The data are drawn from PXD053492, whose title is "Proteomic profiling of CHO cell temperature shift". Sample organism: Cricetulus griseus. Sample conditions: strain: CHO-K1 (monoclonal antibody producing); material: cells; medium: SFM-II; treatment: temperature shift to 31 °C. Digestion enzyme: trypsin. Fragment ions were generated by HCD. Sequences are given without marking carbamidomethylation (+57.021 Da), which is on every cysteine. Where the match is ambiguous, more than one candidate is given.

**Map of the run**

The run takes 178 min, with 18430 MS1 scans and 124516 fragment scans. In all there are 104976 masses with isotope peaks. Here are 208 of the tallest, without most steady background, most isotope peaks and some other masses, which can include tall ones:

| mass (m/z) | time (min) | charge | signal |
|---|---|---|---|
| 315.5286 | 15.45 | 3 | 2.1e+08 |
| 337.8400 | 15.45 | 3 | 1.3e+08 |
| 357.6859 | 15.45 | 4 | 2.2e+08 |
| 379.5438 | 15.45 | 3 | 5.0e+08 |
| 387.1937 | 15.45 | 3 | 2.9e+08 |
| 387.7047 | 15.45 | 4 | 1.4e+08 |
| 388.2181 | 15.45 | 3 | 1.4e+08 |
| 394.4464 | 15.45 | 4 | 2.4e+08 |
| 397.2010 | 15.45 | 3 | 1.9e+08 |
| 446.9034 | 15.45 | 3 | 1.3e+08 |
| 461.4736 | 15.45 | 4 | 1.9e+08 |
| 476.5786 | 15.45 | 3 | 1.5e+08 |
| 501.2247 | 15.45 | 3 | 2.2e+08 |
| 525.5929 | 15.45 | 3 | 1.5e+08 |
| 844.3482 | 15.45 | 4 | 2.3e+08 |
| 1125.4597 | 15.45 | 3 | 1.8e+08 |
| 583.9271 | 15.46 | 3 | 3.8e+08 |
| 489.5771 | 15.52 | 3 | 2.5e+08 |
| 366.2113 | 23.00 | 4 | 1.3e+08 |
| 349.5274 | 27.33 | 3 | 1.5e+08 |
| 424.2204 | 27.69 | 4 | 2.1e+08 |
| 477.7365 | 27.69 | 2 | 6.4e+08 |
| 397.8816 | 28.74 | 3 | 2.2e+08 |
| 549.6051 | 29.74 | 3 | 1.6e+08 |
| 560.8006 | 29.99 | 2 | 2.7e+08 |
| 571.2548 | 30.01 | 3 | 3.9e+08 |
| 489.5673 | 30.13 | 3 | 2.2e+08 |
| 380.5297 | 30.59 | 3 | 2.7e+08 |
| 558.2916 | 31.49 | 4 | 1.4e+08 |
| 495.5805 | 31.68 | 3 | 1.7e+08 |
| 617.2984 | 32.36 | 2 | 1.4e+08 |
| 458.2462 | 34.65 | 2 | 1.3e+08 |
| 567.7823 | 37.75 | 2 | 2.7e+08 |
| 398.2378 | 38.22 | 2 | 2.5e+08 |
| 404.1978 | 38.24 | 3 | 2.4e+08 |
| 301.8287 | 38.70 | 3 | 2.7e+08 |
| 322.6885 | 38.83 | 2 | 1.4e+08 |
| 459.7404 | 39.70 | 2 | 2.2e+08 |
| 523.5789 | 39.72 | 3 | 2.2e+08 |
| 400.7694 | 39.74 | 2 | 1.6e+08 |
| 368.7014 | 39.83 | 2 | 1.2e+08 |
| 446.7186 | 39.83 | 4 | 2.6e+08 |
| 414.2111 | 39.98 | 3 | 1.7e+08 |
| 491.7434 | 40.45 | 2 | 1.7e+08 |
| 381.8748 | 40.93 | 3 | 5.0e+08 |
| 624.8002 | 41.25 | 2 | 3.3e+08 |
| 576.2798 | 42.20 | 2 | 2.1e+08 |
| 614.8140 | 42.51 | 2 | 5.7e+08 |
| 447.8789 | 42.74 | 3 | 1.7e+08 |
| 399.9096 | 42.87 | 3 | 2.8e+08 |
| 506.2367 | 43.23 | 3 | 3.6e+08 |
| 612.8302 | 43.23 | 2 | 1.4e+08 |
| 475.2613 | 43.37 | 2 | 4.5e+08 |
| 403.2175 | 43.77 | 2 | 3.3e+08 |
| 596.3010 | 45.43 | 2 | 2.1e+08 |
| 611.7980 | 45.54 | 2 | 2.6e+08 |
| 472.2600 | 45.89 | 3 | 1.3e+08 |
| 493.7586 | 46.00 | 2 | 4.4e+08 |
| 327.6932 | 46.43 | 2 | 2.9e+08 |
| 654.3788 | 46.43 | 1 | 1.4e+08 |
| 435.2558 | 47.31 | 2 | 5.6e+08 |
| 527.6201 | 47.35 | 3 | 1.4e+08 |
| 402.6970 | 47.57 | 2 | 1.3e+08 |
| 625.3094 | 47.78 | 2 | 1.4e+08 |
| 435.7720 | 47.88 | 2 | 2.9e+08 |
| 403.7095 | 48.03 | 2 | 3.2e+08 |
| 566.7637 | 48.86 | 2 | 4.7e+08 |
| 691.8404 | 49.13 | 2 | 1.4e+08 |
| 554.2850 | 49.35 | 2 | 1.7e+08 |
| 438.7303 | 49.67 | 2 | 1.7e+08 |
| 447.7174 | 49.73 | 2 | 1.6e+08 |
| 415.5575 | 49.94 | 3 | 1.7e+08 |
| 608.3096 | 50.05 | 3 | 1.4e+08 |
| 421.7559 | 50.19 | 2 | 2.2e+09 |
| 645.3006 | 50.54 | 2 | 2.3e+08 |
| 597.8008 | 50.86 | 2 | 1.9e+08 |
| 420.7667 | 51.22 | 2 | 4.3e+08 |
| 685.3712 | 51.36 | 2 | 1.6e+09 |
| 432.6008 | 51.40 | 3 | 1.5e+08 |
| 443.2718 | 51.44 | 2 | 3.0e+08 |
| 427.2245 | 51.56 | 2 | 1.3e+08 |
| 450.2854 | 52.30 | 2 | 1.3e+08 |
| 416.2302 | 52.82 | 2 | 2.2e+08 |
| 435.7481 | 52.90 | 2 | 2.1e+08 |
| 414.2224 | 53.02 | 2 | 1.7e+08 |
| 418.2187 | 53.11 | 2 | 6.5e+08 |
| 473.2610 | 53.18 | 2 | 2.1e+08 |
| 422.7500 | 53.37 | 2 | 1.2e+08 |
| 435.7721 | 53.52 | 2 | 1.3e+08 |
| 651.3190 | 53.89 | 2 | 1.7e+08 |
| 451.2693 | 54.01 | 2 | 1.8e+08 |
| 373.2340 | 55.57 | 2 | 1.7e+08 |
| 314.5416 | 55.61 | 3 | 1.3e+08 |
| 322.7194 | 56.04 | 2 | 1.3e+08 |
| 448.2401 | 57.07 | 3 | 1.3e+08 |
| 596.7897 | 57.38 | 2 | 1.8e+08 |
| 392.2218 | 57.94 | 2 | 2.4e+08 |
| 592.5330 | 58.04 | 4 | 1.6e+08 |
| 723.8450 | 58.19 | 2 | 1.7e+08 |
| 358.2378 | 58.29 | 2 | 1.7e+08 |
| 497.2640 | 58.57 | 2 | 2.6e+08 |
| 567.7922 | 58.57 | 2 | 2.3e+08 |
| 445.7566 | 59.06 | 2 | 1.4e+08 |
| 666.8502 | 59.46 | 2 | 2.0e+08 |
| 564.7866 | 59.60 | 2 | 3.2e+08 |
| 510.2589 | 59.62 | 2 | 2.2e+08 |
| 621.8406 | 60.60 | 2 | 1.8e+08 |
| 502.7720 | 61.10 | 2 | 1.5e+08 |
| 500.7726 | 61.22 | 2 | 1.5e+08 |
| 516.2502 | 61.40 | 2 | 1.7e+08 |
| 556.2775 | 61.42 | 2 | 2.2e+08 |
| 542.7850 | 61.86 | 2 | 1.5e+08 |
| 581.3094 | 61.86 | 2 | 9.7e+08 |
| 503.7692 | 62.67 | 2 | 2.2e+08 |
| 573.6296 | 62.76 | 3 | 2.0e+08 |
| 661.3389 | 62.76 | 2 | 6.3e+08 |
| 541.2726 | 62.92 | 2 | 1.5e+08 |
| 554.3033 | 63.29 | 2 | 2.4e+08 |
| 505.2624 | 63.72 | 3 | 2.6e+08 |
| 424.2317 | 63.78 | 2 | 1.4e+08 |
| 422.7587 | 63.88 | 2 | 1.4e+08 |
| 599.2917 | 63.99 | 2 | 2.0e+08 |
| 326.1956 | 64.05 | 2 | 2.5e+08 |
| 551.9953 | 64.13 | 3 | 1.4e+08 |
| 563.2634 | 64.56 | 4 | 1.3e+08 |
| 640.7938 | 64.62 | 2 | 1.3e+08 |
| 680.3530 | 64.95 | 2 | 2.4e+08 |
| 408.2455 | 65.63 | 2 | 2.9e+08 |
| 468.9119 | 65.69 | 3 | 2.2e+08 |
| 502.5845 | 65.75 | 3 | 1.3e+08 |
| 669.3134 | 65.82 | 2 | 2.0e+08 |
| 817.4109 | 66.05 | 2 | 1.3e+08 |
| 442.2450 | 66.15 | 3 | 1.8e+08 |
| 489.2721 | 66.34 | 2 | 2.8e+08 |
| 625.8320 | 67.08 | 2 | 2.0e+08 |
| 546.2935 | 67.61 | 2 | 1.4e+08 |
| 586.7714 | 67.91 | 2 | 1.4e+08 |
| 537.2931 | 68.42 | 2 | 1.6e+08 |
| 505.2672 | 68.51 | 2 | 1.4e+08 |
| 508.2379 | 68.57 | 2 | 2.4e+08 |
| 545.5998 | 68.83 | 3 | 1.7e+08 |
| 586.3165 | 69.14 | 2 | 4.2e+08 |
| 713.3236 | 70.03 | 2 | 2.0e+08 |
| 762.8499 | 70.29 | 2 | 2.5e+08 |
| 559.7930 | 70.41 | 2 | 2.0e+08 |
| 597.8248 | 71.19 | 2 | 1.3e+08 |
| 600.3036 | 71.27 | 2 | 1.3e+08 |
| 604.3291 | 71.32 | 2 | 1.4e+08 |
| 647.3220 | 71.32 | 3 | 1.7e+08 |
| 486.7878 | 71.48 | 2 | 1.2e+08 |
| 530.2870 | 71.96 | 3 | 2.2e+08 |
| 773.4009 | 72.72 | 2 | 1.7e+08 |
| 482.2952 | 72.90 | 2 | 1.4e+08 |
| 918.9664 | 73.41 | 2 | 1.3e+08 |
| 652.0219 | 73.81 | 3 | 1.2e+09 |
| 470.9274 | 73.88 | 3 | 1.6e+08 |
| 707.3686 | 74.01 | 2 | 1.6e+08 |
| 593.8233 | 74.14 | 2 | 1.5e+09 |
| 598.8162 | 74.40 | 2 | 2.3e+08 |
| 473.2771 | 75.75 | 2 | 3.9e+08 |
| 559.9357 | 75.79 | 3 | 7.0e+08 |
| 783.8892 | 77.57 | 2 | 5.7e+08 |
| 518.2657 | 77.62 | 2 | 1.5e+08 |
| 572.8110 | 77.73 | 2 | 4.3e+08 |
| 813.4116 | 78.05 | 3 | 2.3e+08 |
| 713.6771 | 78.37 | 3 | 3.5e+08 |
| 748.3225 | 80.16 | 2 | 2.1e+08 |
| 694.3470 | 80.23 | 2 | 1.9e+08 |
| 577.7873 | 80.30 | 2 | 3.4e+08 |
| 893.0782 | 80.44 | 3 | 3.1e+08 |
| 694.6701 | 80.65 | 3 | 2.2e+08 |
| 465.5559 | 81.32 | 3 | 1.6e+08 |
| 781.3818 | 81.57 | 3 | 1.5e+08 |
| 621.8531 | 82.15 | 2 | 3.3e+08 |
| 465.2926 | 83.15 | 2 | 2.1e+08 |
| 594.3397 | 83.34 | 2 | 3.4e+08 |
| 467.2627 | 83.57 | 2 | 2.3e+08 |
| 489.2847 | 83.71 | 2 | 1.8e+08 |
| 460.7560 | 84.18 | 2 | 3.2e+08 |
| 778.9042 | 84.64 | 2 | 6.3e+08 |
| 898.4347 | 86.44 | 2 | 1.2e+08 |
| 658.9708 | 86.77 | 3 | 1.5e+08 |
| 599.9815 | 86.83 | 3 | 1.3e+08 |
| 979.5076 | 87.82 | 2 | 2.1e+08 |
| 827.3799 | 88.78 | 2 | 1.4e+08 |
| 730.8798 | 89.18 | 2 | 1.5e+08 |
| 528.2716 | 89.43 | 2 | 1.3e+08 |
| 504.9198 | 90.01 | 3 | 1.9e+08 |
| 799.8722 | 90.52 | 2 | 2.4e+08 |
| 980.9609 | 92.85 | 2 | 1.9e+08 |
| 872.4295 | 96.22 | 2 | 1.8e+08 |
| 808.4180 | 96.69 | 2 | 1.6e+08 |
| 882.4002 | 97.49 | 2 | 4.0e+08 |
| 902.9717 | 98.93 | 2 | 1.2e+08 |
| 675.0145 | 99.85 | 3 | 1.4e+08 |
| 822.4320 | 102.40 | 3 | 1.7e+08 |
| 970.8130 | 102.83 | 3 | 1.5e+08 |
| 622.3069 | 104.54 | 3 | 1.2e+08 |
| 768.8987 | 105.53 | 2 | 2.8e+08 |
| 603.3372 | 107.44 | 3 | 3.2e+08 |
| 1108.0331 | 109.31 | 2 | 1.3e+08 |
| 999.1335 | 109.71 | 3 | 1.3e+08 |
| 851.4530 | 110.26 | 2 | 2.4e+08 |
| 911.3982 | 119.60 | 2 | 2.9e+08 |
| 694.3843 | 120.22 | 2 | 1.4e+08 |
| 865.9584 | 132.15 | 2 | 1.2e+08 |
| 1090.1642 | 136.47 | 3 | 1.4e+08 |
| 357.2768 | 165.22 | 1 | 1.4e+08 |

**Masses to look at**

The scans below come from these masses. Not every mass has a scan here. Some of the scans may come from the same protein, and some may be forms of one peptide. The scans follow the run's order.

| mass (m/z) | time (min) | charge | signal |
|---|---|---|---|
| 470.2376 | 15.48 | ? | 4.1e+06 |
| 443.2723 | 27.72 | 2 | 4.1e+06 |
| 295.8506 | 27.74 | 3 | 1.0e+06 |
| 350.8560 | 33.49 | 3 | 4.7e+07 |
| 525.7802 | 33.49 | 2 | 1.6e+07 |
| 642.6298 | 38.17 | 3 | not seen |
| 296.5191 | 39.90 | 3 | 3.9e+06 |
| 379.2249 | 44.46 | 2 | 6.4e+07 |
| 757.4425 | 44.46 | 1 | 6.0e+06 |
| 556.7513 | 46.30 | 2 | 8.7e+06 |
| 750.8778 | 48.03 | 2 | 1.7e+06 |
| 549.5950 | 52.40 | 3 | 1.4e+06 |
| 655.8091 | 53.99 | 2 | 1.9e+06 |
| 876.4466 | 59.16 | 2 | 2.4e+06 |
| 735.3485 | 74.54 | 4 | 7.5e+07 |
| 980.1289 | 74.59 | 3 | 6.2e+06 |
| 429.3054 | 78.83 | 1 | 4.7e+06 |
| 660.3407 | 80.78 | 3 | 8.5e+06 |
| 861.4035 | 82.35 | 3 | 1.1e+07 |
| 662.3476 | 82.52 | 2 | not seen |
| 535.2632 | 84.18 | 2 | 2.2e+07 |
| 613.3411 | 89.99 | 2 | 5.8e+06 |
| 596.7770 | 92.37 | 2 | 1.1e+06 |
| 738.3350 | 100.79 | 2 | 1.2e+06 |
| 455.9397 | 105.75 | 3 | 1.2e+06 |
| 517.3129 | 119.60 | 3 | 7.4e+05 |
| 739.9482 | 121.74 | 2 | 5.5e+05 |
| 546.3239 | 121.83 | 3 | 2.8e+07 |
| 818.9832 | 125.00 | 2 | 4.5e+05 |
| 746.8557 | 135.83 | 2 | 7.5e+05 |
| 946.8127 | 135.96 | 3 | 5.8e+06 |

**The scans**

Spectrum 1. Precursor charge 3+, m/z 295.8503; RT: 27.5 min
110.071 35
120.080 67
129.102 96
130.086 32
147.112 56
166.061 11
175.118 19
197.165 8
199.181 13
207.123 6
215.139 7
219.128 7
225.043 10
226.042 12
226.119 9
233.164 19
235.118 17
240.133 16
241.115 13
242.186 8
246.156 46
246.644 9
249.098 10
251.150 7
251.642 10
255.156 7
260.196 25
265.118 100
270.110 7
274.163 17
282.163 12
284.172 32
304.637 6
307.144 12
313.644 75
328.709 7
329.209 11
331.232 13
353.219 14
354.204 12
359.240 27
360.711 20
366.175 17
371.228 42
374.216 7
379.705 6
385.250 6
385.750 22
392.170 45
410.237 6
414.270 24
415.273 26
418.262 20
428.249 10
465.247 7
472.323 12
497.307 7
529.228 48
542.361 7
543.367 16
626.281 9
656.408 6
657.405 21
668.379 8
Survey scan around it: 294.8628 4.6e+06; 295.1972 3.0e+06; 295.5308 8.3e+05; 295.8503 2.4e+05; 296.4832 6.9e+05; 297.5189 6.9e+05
Possible peptides: {"KELPSALK": 0.99}
Interpreted peaks: 129.102 y1-H2O, 130.086 y1-NH3, 147.112 y1, 240.133 b2-H2O, 241.115 b2-NH3, 242.186 y2-H2O, 260.196 y2, 331.232 y3, 353.219 b3-H2O, 354.204 b3-NH3, 371.228 b3, 418.262 y4, 497.307 y5-H2O

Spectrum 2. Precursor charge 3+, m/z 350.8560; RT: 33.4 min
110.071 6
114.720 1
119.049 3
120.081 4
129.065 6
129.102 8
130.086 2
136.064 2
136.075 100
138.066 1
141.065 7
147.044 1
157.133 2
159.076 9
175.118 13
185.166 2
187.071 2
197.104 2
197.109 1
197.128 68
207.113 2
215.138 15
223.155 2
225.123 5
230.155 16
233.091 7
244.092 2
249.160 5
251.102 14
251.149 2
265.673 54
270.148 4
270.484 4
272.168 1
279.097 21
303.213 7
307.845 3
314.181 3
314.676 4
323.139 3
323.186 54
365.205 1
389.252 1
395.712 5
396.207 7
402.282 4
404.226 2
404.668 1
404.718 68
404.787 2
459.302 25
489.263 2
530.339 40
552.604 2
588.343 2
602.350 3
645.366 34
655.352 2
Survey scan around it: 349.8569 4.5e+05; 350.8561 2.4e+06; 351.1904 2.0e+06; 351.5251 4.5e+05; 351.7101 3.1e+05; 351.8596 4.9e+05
Possible peptides: {"ELYDAGVKR": 0.99}
Interpreted peaks: 129.065 int AG, 136.075 Y immonium, 159.076 int DA-CO, 175.118 y1, 187.071 int DA, 215.138 a2, 225.123 b2-H2O, 230.155 y4++, 244.092 int DAG, 251.102 int YD-CO, 265.673 y5++, 270.148 y7+++, 270.484 y7+++ isotope, 279.097 int YD, 303.213 y2, 307.845 y8+++, 314.181 y6-H2O++, 314.676 y6-NH3++, 323.186 y6++, 395.712 y7-H2O++, 396.207 y7-NH3++, 402.282 y3, 404.718 y7++, 459.302 y4, 530.339 y5, 645.366 y6

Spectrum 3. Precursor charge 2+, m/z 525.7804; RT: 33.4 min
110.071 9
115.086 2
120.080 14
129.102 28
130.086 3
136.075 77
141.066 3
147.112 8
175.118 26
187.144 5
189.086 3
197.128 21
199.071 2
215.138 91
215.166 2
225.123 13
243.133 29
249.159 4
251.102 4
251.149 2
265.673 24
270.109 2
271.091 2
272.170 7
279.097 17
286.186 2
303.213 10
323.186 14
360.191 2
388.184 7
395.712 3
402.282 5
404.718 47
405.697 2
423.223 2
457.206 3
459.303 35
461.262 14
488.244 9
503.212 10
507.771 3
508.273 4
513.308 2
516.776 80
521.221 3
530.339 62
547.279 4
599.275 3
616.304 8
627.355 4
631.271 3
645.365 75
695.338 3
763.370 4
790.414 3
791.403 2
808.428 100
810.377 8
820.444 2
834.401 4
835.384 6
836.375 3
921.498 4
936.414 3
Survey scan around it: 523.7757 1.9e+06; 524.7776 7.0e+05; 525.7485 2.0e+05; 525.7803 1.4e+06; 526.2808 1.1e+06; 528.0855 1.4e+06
Same neutral mass as scan 2, in a different charge state and at about the same time. Recurring here: that scan's y2, y3, y4, y5, y5++, y6, y6++ and y7++.
Possible peptides: {"ELYDAGVKR": 0.99}
Interpreted peaks: 136.075 Y immonium, 175.118 y1, 215.138 a2, 225.123 b2-H2O, 243.133 b2, 251.102 int YD-CO, 265.673 y5++, 279.097 int YD, 286.186 y2-NH3, 303.213 y2, 323.186 y6++, 388.184 b3-H2O, 395.712 y7-H2O++, 402.282 y3, 404.718 y7++, 459.303 y4, 461.262 y8++, 503.212 b4-H2O, 513.308 y5-NH3, 516.776 parent-H2O++, 521.221 b4, 530.339 y5, 627.355 y6-H2O, 631.271 b6-H2O, 645.365 y6, 790.414 y7-H2O, 791.403 y7-NH3, 808.428 y7

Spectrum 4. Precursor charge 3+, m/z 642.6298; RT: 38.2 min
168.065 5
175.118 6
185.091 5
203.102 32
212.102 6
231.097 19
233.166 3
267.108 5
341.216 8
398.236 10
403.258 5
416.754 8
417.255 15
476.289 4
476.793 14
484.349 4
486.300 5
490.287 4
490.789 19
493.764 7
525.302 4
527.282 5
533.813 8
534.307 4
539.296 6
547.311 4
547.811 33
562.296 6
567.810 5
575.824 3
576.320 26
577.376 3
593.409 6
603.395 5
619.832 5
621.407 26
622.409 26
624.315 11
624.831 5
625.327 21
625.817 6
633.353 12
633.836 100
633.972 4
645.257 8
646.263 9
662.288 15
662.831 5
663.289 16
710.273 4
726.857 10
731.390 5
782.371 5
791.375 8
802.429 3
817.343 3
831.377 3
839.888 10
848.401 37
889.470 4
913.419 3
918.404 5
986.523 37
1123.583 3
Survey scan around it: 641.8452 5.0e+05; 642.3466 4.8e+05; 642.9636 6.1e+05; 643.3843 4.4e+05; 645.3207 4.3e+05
Possible peptides: {"TENEEAEHPSASGTPTLR": 0.99}
Interpreted peaks: 175.118 y1, 203.102 a2, 231.097 b2, 486.300 y4, 493.764 y10++, 562.296 y11++, 726.857 y14++, 782.371 y15-H2O++, 791.375 y15++, 802.429 y8, 839.888 y16-NH3++, 848.401 y16++, 889.470 y9, 986.523 y10, 1123.583 y11

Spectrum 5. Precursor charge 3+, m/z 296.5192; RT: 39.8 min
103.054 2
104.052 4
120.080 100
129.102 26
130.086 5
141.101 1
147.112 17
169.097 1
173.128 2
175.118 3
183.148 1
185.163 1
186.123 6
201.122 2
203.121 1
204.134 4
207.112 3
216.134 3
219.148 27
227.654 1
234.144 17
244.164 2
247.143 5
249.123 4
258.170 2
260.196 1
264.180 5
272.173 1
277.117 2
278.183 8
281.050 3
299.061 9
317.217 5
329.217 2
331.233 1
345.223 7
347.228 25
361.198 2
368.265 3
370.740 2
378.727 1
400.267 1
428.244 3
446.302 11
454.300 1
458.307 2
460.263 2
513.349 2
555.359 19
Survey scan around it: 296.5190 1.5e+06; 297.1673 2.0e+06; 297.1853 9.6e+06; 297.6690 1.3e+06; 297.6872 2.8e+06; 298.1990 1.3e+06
Possible peptides: {"FGKPLGIR": 0.99}
Interpreted peaks: 120.080 F immonium, 175.118 y1, 186.123 int GK, 207.112 b4-NH3++, 278.183 y5++, 345.223 y3, 370.740 y7++, 458.307 y4, 555.359 y5

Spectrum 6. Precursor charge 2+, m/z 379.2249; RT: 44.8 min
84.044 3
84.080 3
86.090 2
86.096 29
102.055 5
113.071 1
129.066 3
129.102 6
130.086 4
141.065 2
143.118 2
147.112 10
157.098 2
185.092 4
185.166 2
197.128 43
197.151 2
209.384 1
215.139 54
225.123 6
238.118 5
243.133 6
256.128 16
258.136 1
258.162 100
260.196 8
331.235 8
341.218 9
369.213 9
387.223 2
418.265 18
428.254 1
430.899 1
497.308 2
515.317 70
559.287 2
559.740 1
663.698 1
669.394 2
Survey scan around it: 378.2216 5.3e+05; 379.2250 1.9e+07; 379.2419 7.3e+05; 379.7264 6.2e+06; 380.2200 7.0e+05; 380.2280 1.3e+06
Against scan 1, the neutral mass is about 128.09 Da lighter. The peaks in common include scan 1's y1, y2, y3 and y4. Shifted by that mass: scan 1's b3 to 243.133 (b2 here).
Possible peptides: {"ELPSALK": 0.95}
Interpreted peaks: 84.044 E-H2O immonium, 84.080 K-NH3 immonium, 86.096 L/I immonium, 102.055 a1, 129.102 y1-H2O, 130.086 y1-NH3, 147.112 y1, 157.098 int PS-CO, 185.092 int PS, 215.139 a2, 225.123 b2-H2O, 238.118 int PSA-H2O, 243.133 b2, 256.128 int PSA, 258.162 y5++, 260.196 y2, 331.235 y3, 369.213 int LPSA, 418.265 y4, 497.308 y5-H2O, 515.317 y5

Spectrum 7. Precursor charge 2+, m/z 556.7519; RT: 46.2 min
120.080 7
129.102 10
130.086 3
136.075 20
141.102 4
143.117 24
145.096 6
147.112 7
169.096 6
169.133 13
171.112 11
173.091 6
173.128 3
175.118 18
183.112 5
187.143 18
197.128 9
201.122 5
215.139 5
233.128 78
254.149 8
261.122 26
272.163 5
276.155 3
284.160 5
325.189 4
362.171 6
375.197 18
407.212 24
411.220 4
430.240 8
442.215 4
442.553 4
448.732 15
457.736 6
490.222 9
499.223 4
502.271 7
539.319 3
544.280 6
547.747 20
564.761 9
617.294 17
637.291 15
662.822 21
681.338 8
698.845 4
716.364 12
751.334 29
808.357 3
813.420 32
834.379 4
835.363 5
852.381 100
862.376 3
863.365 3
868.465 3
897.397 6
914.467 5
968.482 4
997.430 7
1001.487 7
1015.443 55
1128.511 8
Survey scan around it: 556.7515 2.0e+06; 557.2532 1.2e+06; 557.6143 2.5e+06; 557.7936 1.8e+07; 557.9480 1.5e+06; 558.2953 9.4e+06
Possible peptides: {"PYTNFDAER": 0.99}
Interpreted peaks: 120.080 F immonium, 136.075 Y immonium, 175.118 y1, 233.128 a2, 261.122 b2, 362.171 b3, 375.197 y3, 490.222 y4, 499.223 y8-H2O++, 547.747 parent-H2O++, 637.291 y5, 751.334 y6, 835.363 y7-NH3, 852.381 y7, 997.430 y8-H2O, 1015.443 y8

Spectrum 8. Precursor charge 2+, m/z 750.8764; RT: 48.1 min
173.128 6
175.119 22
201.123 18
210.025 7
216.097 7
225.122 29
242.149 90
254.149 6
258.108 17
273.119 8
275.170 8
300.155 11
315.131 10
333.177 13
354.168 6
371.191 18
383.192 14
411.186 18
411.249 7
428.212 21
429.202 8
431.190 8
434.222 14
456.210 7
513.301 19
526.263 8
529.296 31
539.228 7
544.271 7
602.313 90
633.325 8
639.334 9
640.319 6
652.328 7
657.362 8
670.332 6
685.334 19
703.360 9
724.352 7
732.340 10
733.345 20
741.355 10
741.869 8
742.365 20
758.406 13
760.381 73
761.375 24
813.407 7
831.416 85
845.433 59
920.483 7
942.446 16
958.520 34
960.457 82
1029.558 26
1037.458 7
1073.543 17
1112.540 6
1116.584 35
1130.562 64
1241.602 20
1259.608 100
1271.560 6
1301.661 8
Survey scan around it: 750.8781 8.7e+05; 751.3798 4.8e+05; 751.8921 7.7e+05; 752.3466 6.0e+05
Possible peptides: {"LQEGLEAGTPATGEK": 0.99}
Interpreted peaks: 225.122 b2-NH3, 242.149 b2, 258.108 int QE, 300.155 int EGL, 315.131 int QEG, 333.177 y3, 354.168 b3-NH3, 371.191 b3, 411.186 b4-NH3, 428.212 b4, 434.222 y4, 456.210 int PATGE, 602.313 y6, 652.328 b6-H2O, 670.332 b6, 685.334 y14-H2O++, 703.360 y7, 724.352 b7-NH3, 741.869 parent-H2O++, 742.365 parent-NH3++, 760.381 y8, 813.407 y9-H2O, 831.416 y9, 942.446 y10-H2O, 960.457 y10, 1073.543 y11, 1130.562 y12, 1241.602 y13-H2O, 1259.608 y13

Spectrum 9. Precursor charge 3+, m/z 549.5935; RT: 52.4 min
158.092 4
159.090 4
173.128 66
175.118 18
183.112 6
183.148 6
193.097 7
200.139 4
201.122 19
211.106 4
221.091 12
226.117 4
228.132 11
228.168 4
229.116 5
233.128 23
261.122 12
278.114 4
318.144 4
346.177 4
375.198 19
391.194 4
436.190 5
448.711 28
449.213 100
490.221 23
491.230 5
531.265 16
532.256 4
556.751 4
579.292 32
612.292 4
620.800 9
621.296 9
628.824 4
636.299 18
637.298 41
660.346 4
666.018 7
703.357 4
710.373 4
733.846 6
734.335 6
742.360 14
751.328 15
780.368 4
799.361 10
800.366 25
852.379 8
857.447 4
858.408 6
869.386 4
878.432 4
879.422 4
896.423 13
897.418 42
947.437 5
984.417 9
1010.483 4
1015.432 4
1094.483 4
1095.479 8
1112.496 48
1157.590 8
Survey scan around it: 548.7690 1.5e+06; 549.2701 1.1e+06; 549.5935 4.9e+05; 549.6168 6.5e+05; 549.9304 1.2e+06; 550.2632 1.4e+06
Relative to scan 7, the neutral mass is about 534.27 Da heavier. Recurring here: that scan's y1, y3, y4, y5, y6, y7 and y8.
Possible peptides: {"YGSVKPYTNFDAER": 0.99}
Interpreted peaks: 158.092 y1-NH3, 175.118 y1, 193.097 a2, 221.091 b2, 375.198 y3, 490.221 y4, 556.751 y9++, 579.292 b10++, 612.292 y10-NH3++, 620.800 y10++, 621.296 y10++ isotope, 637.298 y5, 733.846 y13-NH3++, 742.360 y13++, 751.328 y6, 852.379 y7, 878.432 b8-H2O, 879.422 b8-NH3, 1010.483 b9, 1015.432 y8, 1094.483 y9-H2O, 1095.479 y9-NH3, 1112.496 y9

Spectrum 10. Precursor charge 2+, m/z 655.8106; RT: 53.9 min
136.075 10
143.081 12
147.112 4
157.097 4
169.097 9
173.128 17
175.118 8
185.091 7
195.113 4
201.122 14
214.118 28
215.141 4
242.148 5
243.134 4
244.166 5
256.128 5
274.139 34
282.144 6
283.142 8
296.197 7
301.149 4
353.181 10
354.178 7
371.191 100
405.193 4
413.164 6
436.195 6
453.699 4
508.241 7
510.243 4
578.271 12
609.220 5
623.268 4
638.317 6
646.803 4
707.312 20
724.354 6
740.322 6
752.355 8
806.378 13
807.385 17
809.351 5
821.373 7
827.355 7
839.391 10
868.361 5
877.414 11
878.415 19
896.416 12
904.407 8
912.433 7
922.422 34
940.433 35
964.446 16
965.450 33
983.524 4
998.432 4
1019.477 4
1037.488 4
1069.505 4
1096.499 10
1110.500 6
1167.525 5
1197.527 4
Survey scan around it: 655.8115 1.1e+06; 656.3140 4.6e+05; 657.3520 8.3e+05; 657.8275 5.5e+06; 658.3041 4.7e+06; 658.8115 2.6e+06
Possible peptides: {"LSLEGDHSTPPSA": 0.99}
Interpreted peaks: 157.097 int PS-CO, 173.128 a2, 185.091 int PS, 195.113 int PP, 201.122 b2, 243.134 int LE, 256.128 y3-H2O, 274.139 y3, 282.144 int PPS, 296.197 b3-H2O, 353.181 y4-H2O, 371.191 y4, 510.243 b10-H2O++, 646.803 parent-H2O++, 752.355 b7, 821.373 b8-H2O, 839.391 b8, 912.433 a9, 922.422 b9-H2O, 940.433 b9, 1019.477 b10-H2O, 1037.488 b10, 1110.500 y11, 1197.527 y12

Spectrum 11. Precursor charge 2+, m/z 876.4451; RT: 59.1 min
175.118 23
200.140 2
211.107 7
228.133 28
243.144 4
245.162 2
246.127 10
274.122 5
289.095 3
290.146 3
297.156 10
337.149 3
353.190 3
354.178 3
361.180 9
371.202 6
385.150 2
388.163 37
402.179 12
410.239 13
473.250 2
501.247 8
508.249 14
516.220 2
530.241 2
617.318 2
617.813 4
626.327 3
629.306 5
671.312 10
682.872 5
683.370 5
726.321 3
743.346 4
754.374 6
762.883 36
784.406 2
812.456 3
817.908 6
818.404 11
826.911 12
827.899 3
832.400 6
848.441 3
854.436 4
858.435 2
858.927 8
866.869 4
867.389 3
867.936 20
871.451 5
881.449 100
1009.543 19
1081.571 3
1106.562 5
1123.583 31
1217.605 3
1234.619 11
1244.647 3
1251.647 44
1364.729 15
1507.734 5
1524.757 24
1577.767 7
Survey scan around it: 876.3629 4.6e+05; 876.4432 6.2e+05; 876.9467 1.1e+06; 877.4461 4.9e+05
Possible peptides: {"VQCIQNKPLYFADR": 0.99}
Interpreted peaks: 175.118 y1, 200.140 a2, 211.107 b2-NH3, 228.133 b2, 243.144 int NK, 246.127 int CI-CO, 274.122 int CI, 289.095 int QC, 290.146 y2, 361.180 y3, 371.202 int QNK, 388.163 b3, 402.179 int QCI, 473.250 a4, 501.247 b4, 508.249 y4, 516.220 int CIQN, 530.241 int QCIQ, 617.318 y10-H2O++, 617.813 y10-NH3++, 626.327 y10++, 629.306 b5, 671.312 y5, 682.872 y11++, 683.370 y11++ isotope, 726.321 b6-NH3, 743.346 b6, 754.374 y12-NH3++, 762.883 y12++, 784.406 y6, 817.908 y13-H2O++, 818.404 y13-NH3++, 826.911 y13++, 867.936 parent-NH3++, 871.451 b7, 881.449 y7, 1009.543 y8, 1081.571 b9, 1106.562 y9-NH3, 1123.583 y9, 1234.619 y10-NH3, 1244.647 b10, 1251.647 y10, 1364.729 y11, 1507.734 y12-NH3, 1524.757 y12, 1577.767 b13

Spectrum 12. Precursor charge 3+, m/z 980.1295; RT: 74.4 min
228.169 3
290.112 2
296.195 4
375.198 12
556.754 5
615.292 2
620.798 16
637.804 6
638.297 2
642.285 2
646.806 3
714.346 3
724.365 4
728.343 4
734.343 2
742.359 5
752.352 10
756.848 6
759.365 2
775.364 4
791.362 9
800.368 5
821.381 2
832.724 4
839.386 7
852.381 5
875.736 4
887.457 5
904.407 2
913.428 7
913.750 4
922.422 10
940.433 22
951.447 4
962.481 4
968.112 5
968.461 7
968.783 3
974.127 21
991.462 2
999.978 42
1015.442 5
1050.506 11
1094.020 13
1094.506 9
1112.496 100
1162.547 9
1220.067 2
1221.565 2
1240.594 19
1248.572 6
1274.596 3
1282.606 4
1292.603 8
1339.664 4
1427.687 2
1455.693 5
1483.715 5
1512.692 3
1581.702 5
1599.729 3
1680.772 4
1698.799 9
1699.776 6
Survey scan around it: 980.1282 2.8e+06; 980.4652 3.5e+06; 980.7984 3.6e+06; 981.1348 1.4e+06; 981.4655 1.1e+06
Relative to scan 9, this peptide measures about 1291.61 Da heavier. The peaks in common include that scan's y3, y7, y8, y9, y9++, y10++ and y13++. Moved by the same mass: scan 9's b2 to 1512.692 (b15 here).
Possible peptides: {"LSLEGDHSTPPSAYGSVKPYTNFDAER": 0.99}
Interpreted peaks: 228.169 int VK, 296.195 b3-H2O, 375.198 y3, 556.754 y9++, 615.292 b6, 620.798 y10++, 637.804 b13-H2O++, 646.806 b13++, 724.365 a7, 728.343 b14++, 734.343 b7-H2O, 742.359 y13++, 752.352 b7, 756.848 b15++, 791.362 b16-H2O++, 800.368 b16++, 821.381 b8-H2O, 839.386 b8, 852.381 y7, 875.736 y24+++, 913.428 y25+++, 922.422 b9-H2O, 940.433 b9, 951.447 y17++, 962.481 b19++, 974.127 parent-H2O+++, 991.462 y18-NH3++, 999.978 y18++, 1015.442 y8, 1050.506 y19++, 1094.020 y20++, 1112.496 y9, 1162.547 y21++, 1220.067 y22++, 1221.565 b12, 1240.594 y10, 1248.572 y23++, 1274.596 b13-H2O, 1282.606 b24++, 1292.603 b13, 1339.664 y11, 1483.715 y13, 1512.692 b15, 1581.702 b16-H2O, 1599.729 b16, 1680.772 b17-H2O, 1698.799 b17

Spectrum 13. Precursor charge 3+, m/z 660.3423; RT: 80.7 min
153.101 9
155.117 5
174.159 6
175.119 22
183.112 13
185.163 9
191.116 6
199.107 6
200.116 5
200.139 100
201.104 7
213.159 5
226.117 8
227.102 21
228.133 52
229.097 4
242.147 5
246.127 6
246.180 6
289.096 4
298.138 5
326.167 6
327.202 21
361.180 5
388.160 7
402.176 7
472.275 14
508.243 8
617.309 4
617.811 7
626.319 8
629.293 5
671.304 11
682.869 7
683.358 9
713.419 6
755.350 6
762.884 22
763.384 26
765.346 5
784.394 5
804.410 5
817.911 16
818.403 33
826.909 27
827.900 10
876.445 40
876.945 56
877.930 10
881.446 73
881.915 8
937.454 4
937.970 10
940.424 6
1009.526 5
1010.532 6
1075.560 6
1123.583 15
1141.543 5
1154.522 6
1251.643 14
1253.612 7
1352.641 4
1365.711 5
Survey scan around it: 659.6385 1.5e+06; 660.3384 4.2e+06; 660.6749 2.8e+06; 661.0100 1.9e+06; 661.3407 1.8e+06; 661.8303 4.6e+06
Against scan 11, the neutral mass is about 227.13 Da heavier. Recurring here: scan 11's y7, y8, y9, y10, y10++, y11++, y12++ and y13++.
Possible peptides: {"NLVQCIQNKPLYFADR": 0.99}
Interpreted peaks: 175.119 y1, 185.163 int LV-CO, 200.139 a2, 213.159 int LV, 228.133 b2, 242.147 int IQ, 289.096 int QC, 327.202 b3, 361.180 y3, 388.160 int VQC, 402.176 int QCI, 508.243 y4, 617.309 y10-H2O++, 617.811 y10-NH3++, 626.319 y10++, 671.304 y5, 682.869 y11++, 762.884 y12++, 763.384 y12++ isotope, 784.394 y6, 817.911 y13-H2O++, 818.403 y13-NH3++, 826.909 y13++, 876.445 y14++, 876.945 y14++ isotope, 881.446 y7, 1009.526 y8, 1010.532 y8 isotope, 1123.583 y9, 1251.643 y10

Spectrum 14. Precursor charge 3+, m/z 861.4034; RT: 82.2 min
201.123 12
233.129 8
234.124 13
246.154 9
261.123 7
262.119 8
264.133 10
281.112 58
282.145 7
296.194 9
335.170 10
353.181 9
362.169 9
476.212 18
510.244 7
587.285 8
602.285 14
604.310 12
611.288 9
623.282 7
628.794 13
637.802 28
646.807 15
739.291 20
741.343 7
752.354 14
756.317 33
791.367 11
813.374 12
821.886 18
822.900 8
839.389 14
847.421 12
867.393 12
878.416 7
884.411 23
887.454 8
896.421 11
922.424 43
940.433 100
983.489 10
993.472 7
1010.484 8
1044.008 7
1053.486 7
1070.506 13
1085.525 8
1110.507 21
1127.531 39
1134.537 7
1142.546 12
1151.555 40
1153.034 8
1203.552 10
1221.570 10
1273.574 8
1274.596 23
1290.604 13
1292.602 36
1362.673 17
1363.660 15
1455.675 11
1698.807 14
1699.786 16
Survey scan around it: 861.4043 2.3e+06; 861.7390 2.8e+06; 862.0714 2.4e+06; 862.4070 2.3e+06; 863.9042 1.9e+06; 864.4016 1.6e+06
Relative to scan 12, this peptide measures about 356.18 Da lighter. Shared peaks include scan 12's b7, b8, b9, b12, b13, b13++ and b17. Shifted by that mass, divided by the ion's charge: scan 12's y9 to 756.317 (y6 here), y10 to 884.411 (y7 here), y11 to 983.489 (y8 here), y13 to 1127.531 (y10 here), y18++ to 821.886 (y15++ here).
Possible peptides: {"LSLEGDHSTPPSAYGSVKPYTNFD": 0.99}
Interpreted peaks: 201.123 b2, 233.129 int PY-CO, 234.124 int NF-CO, 261.123 int PY, 262.119 int NF, 264.133 int PPS-H2O, 281.112 y2, 282.145 int PPS, 296.194 b3-H2O, 353.181 int PPSA, 362.169 int PYT, 476.212 int PYTN, 510.244 b10-H2O++, 602.285 b12-H2O++, 611.288 b12++, 623.282 int PYTNF, 637.802 b13-H2O++, 646.807 b13++, 739.291 y6-NH3, 752.354 b7, 756.317 y6, 791.367 b16-H2O++, 813.374 y15-NH3++, 821.886 y15++, 839.389 b8, 867.393 y7-NH3, 884.411 y7, 922.424 b9-H2O, 940.433 b9, 983.489 y8, 1044.008 b20++, 1053.486 y9-NH3, 1070.506 y9, 1085.525 b21-H2O++, 1110.507 y10-NH3, 1127.531 y10, 1134.537 b11, 1142.546 b22-H2O++, 1151.555 b22++, 1203.552 b12-H2O, 1221.570 b12, 1273.574 y11-NH3, 1274.596 b13-H2O, 1290.604 y11, 1292.602 b13, 1455.675 b14, 1698.807 b17

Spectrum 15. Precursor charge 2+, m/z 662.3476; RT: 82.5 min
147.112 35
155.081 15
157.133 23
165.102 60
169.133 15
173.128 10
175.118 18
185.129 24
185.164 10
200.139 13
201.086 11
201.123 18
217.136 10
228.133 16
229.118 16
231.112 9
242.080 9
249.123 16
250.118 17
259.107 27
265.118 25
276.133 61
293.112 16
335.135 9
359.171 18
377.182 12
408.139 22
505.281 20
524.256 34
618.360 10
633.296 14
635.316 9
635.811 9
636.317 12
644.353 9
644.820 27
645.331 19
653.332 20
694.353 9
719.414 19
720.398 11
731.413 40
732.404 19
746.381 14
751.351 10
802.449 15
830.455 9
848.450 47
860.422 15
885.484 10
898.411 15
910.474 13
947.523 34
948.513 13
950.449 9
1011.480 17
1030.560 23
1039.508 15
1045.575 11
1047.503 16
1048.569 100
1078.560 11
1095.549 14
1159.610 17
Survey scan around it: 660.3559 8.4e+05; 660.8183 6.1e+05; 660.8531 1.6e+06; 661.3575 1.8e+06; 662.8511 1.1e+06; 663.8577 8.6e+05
Possible peptides: {"FQTVETINLMK": 0.99}
Interpreted peaks: 147.112 y1, 259.107 b2-NH3, 276.133 b2, 359.171 b3-H2O, 377.182 b3, 505.281 y4, 618.360 y5, 719.414 y6, 830.455 y7-H2O, 848.450 y7, 947.523 y8, 1030.560 y9-H2O, 1048.569 y9, 1159.610 y10-NH3

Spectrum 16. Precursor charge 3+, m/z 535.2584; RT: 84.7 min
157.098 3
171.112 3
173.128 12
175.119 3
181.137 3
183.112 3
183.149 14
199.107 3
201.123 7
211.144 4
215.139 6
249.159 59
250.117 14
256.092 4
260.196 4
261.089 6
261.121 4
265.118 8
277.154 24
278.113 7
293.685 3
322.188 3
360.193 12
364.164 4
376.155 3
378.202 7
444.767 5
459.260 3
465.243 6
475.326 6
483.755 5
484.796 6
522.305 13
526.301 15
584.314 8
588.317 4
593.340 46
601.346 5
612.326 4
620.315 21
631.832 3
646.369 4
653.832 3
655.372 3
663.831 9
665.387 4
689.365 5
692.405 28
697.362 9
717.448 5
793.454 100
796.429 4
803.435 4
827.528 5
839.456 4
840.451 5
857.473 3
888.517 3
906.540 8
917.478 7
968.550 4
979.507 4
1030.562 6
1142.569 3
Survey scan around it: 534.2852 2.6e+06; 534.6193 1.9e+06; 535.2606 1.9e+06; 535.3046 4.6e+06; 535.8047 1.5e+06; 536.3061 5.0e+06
Possible peptides: {"NYSPYDM[Oxidation]LESIKK": 0.90}
Interpreted peaks: 250.117 a2, 261.089 b2-NH3, 278.113 b2, 475.326 y4, 588.317 y10-CH4SO++, 620.315 y10++, 631.832 y11-CH4SO++, 663.831 y11++, 717.448 y6, 979.507 y8, 1142.569 y9

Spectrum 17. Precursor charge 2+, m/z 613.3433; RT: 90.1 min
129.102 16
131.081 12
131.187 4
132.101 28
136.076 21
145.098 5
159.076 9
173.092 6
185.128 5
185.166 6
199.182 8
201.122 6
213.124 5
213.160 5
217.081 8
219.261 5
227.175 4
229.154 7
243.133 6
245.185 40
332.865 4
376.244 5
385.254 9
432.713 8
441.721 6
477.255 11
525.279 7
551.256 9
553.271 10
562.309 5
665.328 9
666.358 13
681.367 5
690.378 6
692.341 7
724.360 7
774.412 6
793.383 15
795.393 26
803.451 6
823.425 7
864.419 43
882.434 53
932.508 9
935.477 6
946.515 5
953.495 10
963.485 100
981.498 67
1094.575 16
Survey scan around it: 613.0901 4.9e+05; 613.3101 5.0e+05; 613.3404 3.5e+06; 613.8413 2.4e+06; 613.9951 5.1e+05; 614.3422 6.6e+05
Possible peptides: {"SALSGHLESVIL": 0.99}
Interpreted peaks: 131.081 a2, 132.101 y1, 159.076 b2, 185.128 int AL, 185.166 int VI-CO, 201.122 int LS, 213.160 int VI, 217.081 int ES, 227.175 y2-H2O, 243.133 int LE, 245.185 y2, 432.713 b9-H2O++, 441.721 b9++, 525.279 a6, 553.271 b6, 666.358 b7, 795.393 b8, 864.419 b9-H2O, 882.434 b9, 963.485 b10-H2O, 981.498 b10, 1094.575 b11

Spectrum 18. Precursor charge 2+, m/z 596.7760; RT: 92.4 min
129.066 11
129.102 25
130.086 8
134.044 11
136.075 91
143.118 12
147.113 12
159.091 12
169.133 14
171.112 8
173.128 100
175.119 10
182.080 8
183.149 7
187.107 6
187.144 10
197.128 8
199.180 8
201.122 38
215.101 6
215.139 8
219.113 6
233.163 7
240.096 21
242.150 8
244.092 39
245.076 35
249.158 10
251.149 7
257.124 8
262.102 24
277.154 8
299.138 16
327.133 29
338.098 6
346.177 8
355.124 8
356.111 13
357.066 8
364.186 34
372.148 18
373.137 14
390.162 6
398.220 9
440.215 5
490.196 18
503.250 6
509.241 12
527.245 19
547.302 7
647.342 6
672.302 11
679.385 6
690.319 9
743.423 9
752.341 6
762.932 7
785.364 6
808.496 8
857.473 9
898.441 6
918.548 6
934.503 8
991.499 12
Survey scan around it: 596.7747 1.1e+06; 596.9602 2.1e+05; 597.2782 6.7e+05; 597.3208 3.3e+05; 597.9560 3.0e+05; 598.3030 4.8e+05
Possible peptides: {"SLYYYIQQD": 0.99}
Interpreted peaks: 134.044 y1, 136.075 Y immonium, 173.128 a2, 201.122 b2, 242.150 int IQ, 244.092 y2-H2O, 245.076 y2-NH3, 249.158 int LY-CO, 257.124 int QQ, 262.102 y2, 277.154 int LY, 299.138 int YY-CO, 327.133 int YY, 346.177 b3-H2O, 364.186 b3, 372.148 y3-H2O, 373.137 y3-NH3, 390.162 y3, 440.215 int LYY, 490.196 int YYY, 503.250 y4, 509.241 b4-H2O, 527.245 b4, 672.302 b5-H2O, 690.319 b5

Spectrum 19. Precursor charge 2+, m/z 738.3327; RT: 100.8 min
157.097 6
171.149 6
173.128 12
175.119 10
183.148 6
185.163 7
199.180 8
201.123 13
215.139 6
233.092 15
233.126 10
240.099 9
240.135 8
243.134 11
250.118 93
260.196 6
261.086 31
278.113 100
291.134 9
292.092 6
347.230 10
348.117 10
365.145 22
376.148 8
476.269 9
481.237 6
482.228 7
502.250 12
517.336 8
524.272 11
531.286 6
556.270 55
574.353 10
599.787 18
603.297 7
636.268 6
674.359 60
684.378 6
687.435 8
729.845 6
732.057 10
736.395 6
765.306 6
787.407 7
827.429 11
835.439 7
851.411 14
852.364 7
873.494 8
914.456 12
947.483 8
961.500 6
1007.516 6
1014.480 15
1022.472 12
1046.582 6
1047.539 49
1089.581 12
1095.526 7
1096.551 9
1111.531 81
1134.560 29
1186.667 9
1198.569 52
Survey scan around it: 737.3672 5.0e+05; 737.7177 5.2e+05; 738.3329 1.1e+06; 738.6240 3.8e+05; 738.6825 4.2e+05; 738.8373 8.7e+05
Against scan 16, the neutral mass is about 128.10 Da lighter. The peaks in common include that scan's b2. Shifted by that mass, divided by the ion's charge: that scan's y4 to 347.230 (y3 here), y8 to 851.411 (y7 here), y9 to 1014.480 (y8 here), y10++ to 556.270 (y9++ here), y11++ to 599.787 (y10++ here).
Possible peptides: {"NYSPYDM[Oxidation]LESIK": 0.99}
Interpreted peaks: 173.128 int SI-CO, 201.123 int SI, 215.139 int LE-CO, 243.134 int LE, 250.118 a2, 260.196 y2, 261.086 b2-NH3, 278.113 b2, 347.230 y3, 348.117 b3-NH3, 365.145 b3, 376.148 int PYD, 476.269 y4, 524.272 y9-CH4SO++, 556.270 y9++, 599.787 y10++, 636.268 int PYDM[Oxidation]L, 736.395 y6, 765.306 int PYDM[Oxidation]LE, 851.411 y7, 1014.480 y8, 1047.539 y9-CH4SO, 1111.531 y9, 1134.560 y10-CH4SO, 1198.569 y10

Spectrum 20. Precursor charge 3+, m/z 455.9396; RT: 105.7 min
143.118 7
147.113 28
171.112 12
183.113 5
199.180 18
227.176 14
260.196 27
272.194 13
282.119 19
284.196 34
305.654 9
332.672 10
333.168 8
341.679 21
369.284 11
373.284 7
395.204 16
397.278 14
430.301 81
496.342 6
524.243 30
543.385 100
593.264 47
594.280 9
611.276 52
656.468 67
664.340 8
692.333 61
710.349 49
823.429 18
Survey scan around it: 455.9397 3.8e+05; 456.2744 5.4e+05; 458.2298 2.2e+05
Possible peptides: {"SGHLESVILGLLK": 0.99}
Interpreted peaks: 143.118 int LG-CO, 147.113 y1, 171.112 int LG, 199.180 int IL-CO, 227.176 int IL, 260.196 y2, 272.194 y5++, 282.119 b3, 284.196 int ILG, 373.284 y3, 395.204 b4, 397.278 int ILGL, 430.301 y4, 524.243 b5, 543.385 y5, 593.264 b6-H2O, 611.276 b6, 656.468 y6, 692.333 b7-H2O, 710.349 b7, 823.429 b8

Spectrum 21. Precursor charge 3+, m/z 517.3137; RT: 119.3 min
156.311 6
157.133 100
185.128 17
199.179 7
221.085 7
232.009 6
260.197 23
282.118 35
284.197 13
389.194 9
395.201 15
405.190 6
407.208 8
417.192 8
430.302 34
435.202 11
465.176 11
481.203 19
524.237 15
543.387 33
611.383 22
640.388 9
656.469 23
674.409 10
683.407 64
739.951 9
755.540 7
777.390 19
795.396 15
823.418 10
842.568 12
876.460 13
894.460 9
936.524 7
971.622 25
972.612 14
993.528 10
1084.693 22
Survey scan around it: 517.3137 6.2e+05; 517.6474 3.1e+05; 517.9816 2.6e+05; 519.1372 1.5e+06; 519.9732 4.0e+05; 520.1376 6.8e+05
Against scan 20, the neutral mass is about 184.12 Da heavier. Recurring here: that scan's y2, y4, y5 and y6. Moved by the same mass: that scan's b6 to 795.396 (b8 here), b7 to 894.460 (b9 here).
Possible peptides: {"ALSGHLESVILGLLK": 0.99}
Interpreted peaks: 157.133 a2, 185.128 b2, 260.197 y2, 282.118 int SGH, 284.197 int ILG, 389.194 b8-H2O++, 395.201 int LSGH, 430.302 y4, 543.387 y5, 611.383 y11++, 656.469 y6, 674.409 y13-H2O++, 683.407 y13++, 739.951 y14++, 755.540 y7, 777.390 b8-H2O, 795.396 b8, 842.568 y8, 876.460 b9-H2O, 894.460 b9, 971.622 y9, 1084.693 y10

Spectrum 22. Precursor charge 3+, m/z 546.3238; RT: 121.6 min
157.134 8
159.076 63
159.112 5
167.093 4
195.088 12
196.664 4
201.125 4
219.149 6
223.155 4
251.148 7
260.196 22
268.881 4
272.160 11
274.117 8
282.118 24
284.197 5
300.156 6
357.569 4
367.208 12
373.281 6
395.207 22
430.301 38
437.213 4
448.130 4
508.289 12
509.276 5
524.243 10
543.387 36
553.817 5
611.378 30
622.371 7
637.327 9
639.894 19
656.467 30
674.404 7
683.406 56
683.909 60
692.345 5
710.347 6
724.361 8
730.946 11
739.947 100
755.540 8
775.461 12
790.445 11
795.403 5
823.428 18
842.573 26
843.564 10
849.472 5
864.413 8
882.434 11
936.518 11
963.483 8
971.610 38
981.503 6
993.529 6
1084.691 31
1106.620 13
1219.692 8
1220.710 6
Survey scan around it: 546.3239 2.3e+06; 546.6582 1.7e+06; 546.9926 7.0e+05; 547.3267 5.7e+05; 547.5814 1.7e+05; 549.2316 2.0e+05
Relative to scan 21, this peptide measures about 87.03 Da heavier. Shared peaks include scan 21's y6, y7, y8, y9, y10, y11++, y13++ and y14++. Moved by the same mass: scan 21's b2 to 272.160 (b3 here), b8 to 882.434 (b9 here), b9 to 981.503 (b10 here).
Possible peptides: {"SALSGHLESVILGLLK": 0.99}
Interpreted peaks: 159.076 b2, 167.093 int GH-CO, 195.088 int GH, 223.155 int HL-CO, 251.148 int HL, 260.196 y2, 272.160 b3, 282.118 int SGH, 284.197 int ILG, 373.281 y3, 430.301 y4, 437.213 int GHLE, 543.387 y5, 611.378 y11++, 639.894 y12++, 656.467 y6, 674.404 y13-H2O++, 683.406 y13++, 683.909 y13++ isotope, 730.946 y14-H2O++, 739.947 y14++, 755.540 y7, 775.461 y15++, 795.403 b8, 842.573 y8, 864.413 b9-H2O, 882.434 b9, 963.483 b10-H2O, 971.610 y9, 981.503 b10, 1084.691 y10

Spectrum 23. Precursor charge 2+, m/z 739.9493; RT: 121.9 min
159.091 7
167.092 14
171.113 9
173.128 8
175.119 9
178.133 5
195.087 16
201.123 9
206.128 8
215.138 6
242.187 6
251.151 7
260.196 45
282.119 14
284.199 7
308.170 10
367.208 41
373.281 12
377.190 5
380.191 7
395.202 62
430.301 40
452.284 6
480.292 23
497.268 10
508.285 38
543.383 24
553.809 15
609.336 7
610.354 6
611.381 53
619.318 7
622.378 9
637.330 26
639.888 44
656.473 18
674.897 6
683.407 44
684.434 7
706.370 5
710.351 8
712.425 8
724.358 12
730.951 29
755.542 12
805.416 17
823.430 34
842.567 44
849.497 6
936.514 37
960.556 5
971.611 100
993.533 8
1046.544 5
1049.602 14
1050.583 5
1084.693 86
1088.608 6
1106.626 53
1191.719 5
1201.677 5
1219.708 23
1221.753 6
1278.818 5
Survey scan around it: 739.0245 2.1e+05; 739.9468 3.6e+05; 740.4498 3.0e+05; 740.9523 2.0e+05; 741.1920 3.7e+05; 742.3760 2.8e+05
Compared with scan 21, this peptide measures about 71.04 Da lighter. The peaks in common include scan 21's y5, y6, y7, y8, y9, y10, y11++ and y13++. Moved by the same mass: scan 21's b8 to 724.358 (b7 here), b9 to 823.430 (b8 here).
Possible peptides: {"LSGHLESVILGLLK": 0.99}
Interpreted peaks: 167.092 int GH-CO, 171.113 int LG, 173.128 a2, 195.087 int GH, 201.123 b2, 242.187 y2-H2O, 251.151 int HL, 260.196 y2, 282.119 int SGH, 308.170 int GHL, 367.208 a4, 373.281 y3, 377.190 b4-H2O, 380.191 int HLE, 395.202 b4, 430.301 y4, 480.292 a5, 508.285 b5, 543.383 y5, 553.809 b11++, 609.336 a6, 610.354 b12++, 611.381 y11++, 619.318 b6-H2O, 637.330 b6, 639.888 y12++, 656.473 y6, 674.897 y13-NH3++, 683.407 y13++, 724.358 b7, 730.951 parent-H2O++, 755.542 y7, 805.416 b8-H2O, 823.430 b8, 842.567 y8, 936.514 b9, 971.611 y9, 1049.602 b10, 1084.693 y10, 1088.608 b11-H2O, 1106.626 b11, 1201.677 b12-H2O, 1219.708 b12, 1221.753 y11

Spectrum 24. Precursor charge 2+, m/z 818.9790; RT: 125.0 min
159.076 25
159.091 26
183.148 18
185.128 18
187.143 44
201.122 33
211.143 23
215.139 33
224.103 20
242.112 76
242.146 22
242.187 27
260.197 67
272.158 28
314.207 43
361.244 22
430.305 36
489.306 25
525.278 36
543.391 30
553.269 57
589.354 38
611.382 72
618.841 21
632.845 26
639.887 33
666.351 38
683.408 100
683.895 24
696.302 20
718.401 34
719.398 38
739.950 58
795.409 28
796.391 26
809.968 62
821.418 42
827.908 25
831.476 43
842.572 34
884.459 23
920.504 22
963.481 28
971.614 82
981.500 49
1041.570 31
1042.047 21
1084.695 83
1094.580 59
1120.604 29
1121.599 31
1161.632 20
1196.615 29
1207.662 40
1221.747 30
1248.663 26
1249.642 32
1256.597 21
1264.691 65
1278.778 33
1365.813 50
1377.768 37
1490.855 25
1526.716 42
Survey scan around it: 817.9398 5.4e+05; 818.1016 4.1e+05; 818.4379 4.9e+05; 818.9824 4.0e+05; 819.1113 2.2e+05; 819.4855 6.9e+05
Same neutral mass as scan 22, at another charge, but 3 min later. Shared peaks include scan 22's y5, y8, y9, y10, y11++, y12++, y13++ and y14++.
Possible peptides: {"SALSGHLESVILGLLK": 0.99}
Interpreted peaks: 159.076 b2, 185.128 int AL, 201.122 int LS, 242.187 y2-H2O, 260.197 y2, 272.158 b3, 430.305 y4, 525.278 a6, 543.391 y5, 553.269 b6, 611.382 y11++, 632.845 b13++, 639.887 y12++, 666.351 b7, 683.408 y13++, 739.950 y14++, 795.409 b8, 809.968 parent-H2O++, 842.572 y8, 963.481 b10-H2O, 971.614 y9, 981.500 b10, 1084.695 y10, 1094.580 b11, 1207.662 b12, 1221.747 y11, 1264.691 b13, 1278.778 y12, 1365.813 y13, 1377.768 b14, 1490.855 b15
Looks chimeric with: GTTITLVLKEEASDYLELDTIK, 3+, precursor 818.10. Ions: 361.244 y3, 589.354 y5, 718.401 y6, 831.476 y7

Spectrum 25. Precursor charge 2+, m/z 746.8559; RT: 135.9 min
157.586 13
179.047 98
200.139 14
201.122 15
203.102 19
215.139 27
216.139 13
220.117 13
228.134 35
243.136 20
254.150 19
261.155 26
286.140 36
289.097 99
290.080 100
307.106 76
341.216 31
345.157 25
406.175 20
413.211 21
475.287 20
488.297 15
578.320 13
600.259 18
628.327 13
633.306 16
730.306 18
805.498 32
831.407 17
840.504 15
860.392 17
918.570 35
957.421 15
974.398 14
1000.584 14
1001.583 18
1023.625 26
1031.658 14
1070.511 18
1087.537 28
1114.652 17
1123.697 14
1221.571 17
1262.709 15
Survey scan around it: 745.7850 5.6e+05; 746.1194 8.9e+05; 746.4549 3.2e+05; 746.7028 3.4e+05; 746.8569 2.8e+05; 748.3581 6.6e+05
Possible peptides: {"GDLENAFLNLVQC": 0.99}
Interpreted peaks: 179.047 y1, 286.140 b3, 289.097 y2-H2O, 290.080 y2-NH3, 307.106 y2, 341.216 int LNL, 406.175 y3, 600.259 b6, 633.306 y5, 730.306 b7-NH3, 957.421 b9-NH3, 1070.511 b10-NH3, 1087.537 b10

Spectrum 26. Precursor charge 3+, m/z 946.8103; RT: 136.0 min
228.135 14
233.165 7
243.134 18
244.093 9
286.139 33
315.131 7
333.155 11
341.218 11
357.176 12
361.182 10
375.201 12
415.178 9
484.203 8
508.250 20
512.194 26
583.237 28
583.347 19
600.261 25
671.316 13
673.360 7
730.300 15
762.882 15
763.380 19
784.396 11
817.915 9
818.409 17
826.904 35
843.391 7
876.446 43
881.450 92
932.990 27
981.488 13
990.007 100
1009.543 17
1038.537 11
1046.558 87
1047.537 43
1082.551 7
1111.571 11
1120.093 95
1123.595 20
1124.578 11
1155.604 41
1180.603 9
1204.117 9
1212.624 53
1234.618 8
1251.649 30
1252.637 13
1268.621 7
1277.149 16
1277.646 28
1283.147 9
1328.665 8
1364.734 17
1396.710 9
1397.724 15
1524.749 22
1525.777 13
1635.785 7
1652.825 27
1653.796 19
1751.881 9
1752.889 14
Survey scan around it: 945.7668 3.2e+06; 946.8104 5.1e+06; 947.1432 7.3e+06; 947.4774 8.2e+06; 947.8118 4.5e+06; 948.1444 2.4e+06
Against scan 13, this peptide measures about 859.40 Da heavier. Recurring here: scan 13's y6, y7, y8, y9, y10, y12++, y13++ and y14++.
Possible peptides: {"GDLENAFLNLVQCIQNKPLYFADR": 0.99}
Interpreted peaks: 228.135 int LN, 243.134 int LE, 244.093 int EN, 286.139 b3, 315.131 int ENA, 333.155 int NAF, 341.218 int LNL, 357.176 int LEN, 361.182 y3, 375.201 int FLN, 415.178 b4, 508.250 y4, 512.194 b5-NH3, 583.237 b6-NH3, 600.261 b6, 671.316 y5, 730.300 b7-NH3, 762.882 y12++, 763.380 y12++ isotope, 784.396 y6, 817.915 y13-H2O++, 818.409 y13-NH3++, 826.904 y13++, 843.391 b8-NH3, 876.446 y14++, 881.450 y7, 932.990 y15++, 981.488 y16-NH3++, 990.007 y16++, 1009.543 y8, 1046.558 y17++, 1111.571 y18-NH3++, 1120.093 y18++, 1123.595 y9, 1155.604 y19++, 1204.117 y20-NH3++, 1212.624 y20++, 1234.618 y10-NH3, 1251.649 y10, 1268.621 y21-NH3++, 1277.149 y21++, 1277.646 y21++ isotope, 1364.734 y11, 1524.749 y12, 1635.785 y13-NH3, 1652.825 y13, 1751.881 y14, 1752.889 y14 isotope

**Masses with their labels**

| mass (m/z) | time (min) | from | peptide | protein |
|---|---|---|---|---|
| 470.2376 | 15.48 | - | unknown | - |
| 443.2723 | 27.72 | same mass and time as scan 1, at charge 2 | KELPSALK | Anxa2 |
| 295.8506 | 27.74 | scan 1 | KELPSALK | Anxa2 |
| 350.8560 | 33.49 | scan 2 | ELYDAGVKR | Anxa2 |
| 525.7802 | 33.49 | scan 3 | ELYDAGVKR | Anxa2 |
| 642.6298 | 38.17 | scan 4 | TENEEAEHPSASGTPTLR | Abcc4 |
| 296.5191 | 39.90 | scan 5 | FGKPLGIR | Ddx23 |
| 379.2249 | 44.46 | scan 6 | ELPSALK | Anxa2 |
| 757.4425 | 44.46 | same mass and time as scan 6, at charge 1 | ELPSALK | Anxa2 |
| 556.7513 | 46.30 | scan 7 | PYTNFDAER | Anxa2 |
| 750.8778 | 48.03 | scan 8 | LQEGLEAGTPATGEK | Med24 |
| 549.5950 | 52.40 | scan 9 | YGSVKPYTNFDAER | Anxa2 |
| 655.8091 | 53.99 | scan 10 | LSLEGDHSTPPSA | Anxa2 |
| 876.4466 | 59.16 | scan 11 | VQCIQNKPLYFADR | Anxa2 |
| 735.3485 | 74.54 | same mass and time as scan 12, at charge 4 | LSLEGDHSTPPSAYGSVKPYTNFDAER | Anxa2 |
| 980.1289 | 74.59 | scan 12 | LSLEGDHSTPPSAYGSVKPYTNFDAER | Anxa2 |
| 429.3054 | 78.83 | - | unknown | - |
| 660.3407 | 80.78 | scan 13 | NLVQCIQNKPLYFADR | Anxa2 |
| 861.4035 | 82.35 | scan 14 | LSLEGDHSTPPSAYGSVKPYTNFD | Anxa2 |
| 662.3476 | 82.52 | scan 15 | FQTVETINLMK | 1-alkyl-2-acetylglycerophosphocholine esterase (A0A061IHN3) |
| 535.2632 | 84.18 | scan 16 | NYSPYDM[Oxidation]LESIKK | Anxa2 |
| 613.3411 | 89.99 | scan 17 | SALSGHLESVIL | Anxa2 |
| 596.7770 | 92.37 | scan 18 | SLYYYIQQD | Anxa2 |
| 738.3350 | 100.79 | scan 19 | NYSPYDM[Oxidation]LESIK | Anxa2 |
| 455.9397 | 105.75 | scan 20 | SGHLESVILGLLK | Anxa2 |
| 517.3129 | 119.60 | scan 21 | ALSGHLESVILGLLK | Anxa2 |
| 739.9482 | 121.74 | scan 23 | LSGHLESVILGLLK | Anxa2 |
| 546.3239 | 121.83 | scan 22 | SALSGHLESVILGLLK | Anxa2 |
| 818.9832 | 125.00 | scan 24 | SALSGHLESVILGLLK | Anxa2 |
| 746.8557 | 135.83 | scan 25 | GDLENAFLNLVQC | Anxa2 |
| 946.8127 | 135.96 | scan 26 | GDLENAFLNLVQCIQNKPLYFADR | Anxa2 |

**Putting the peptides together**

- Scans 1, 2, 3, 6, 7, 9, 10, 11, 12, 13, 14, 16, 17, 18, 19, 20, 21, 22, 23, 24, 25 and 26: 20 peptides of Annexin (Anxa2, A0A8C2QG32). These scans cover residues 11-37, 81-104, 197-205, 234-246, 250-273 and 314-322 of its 339 residues.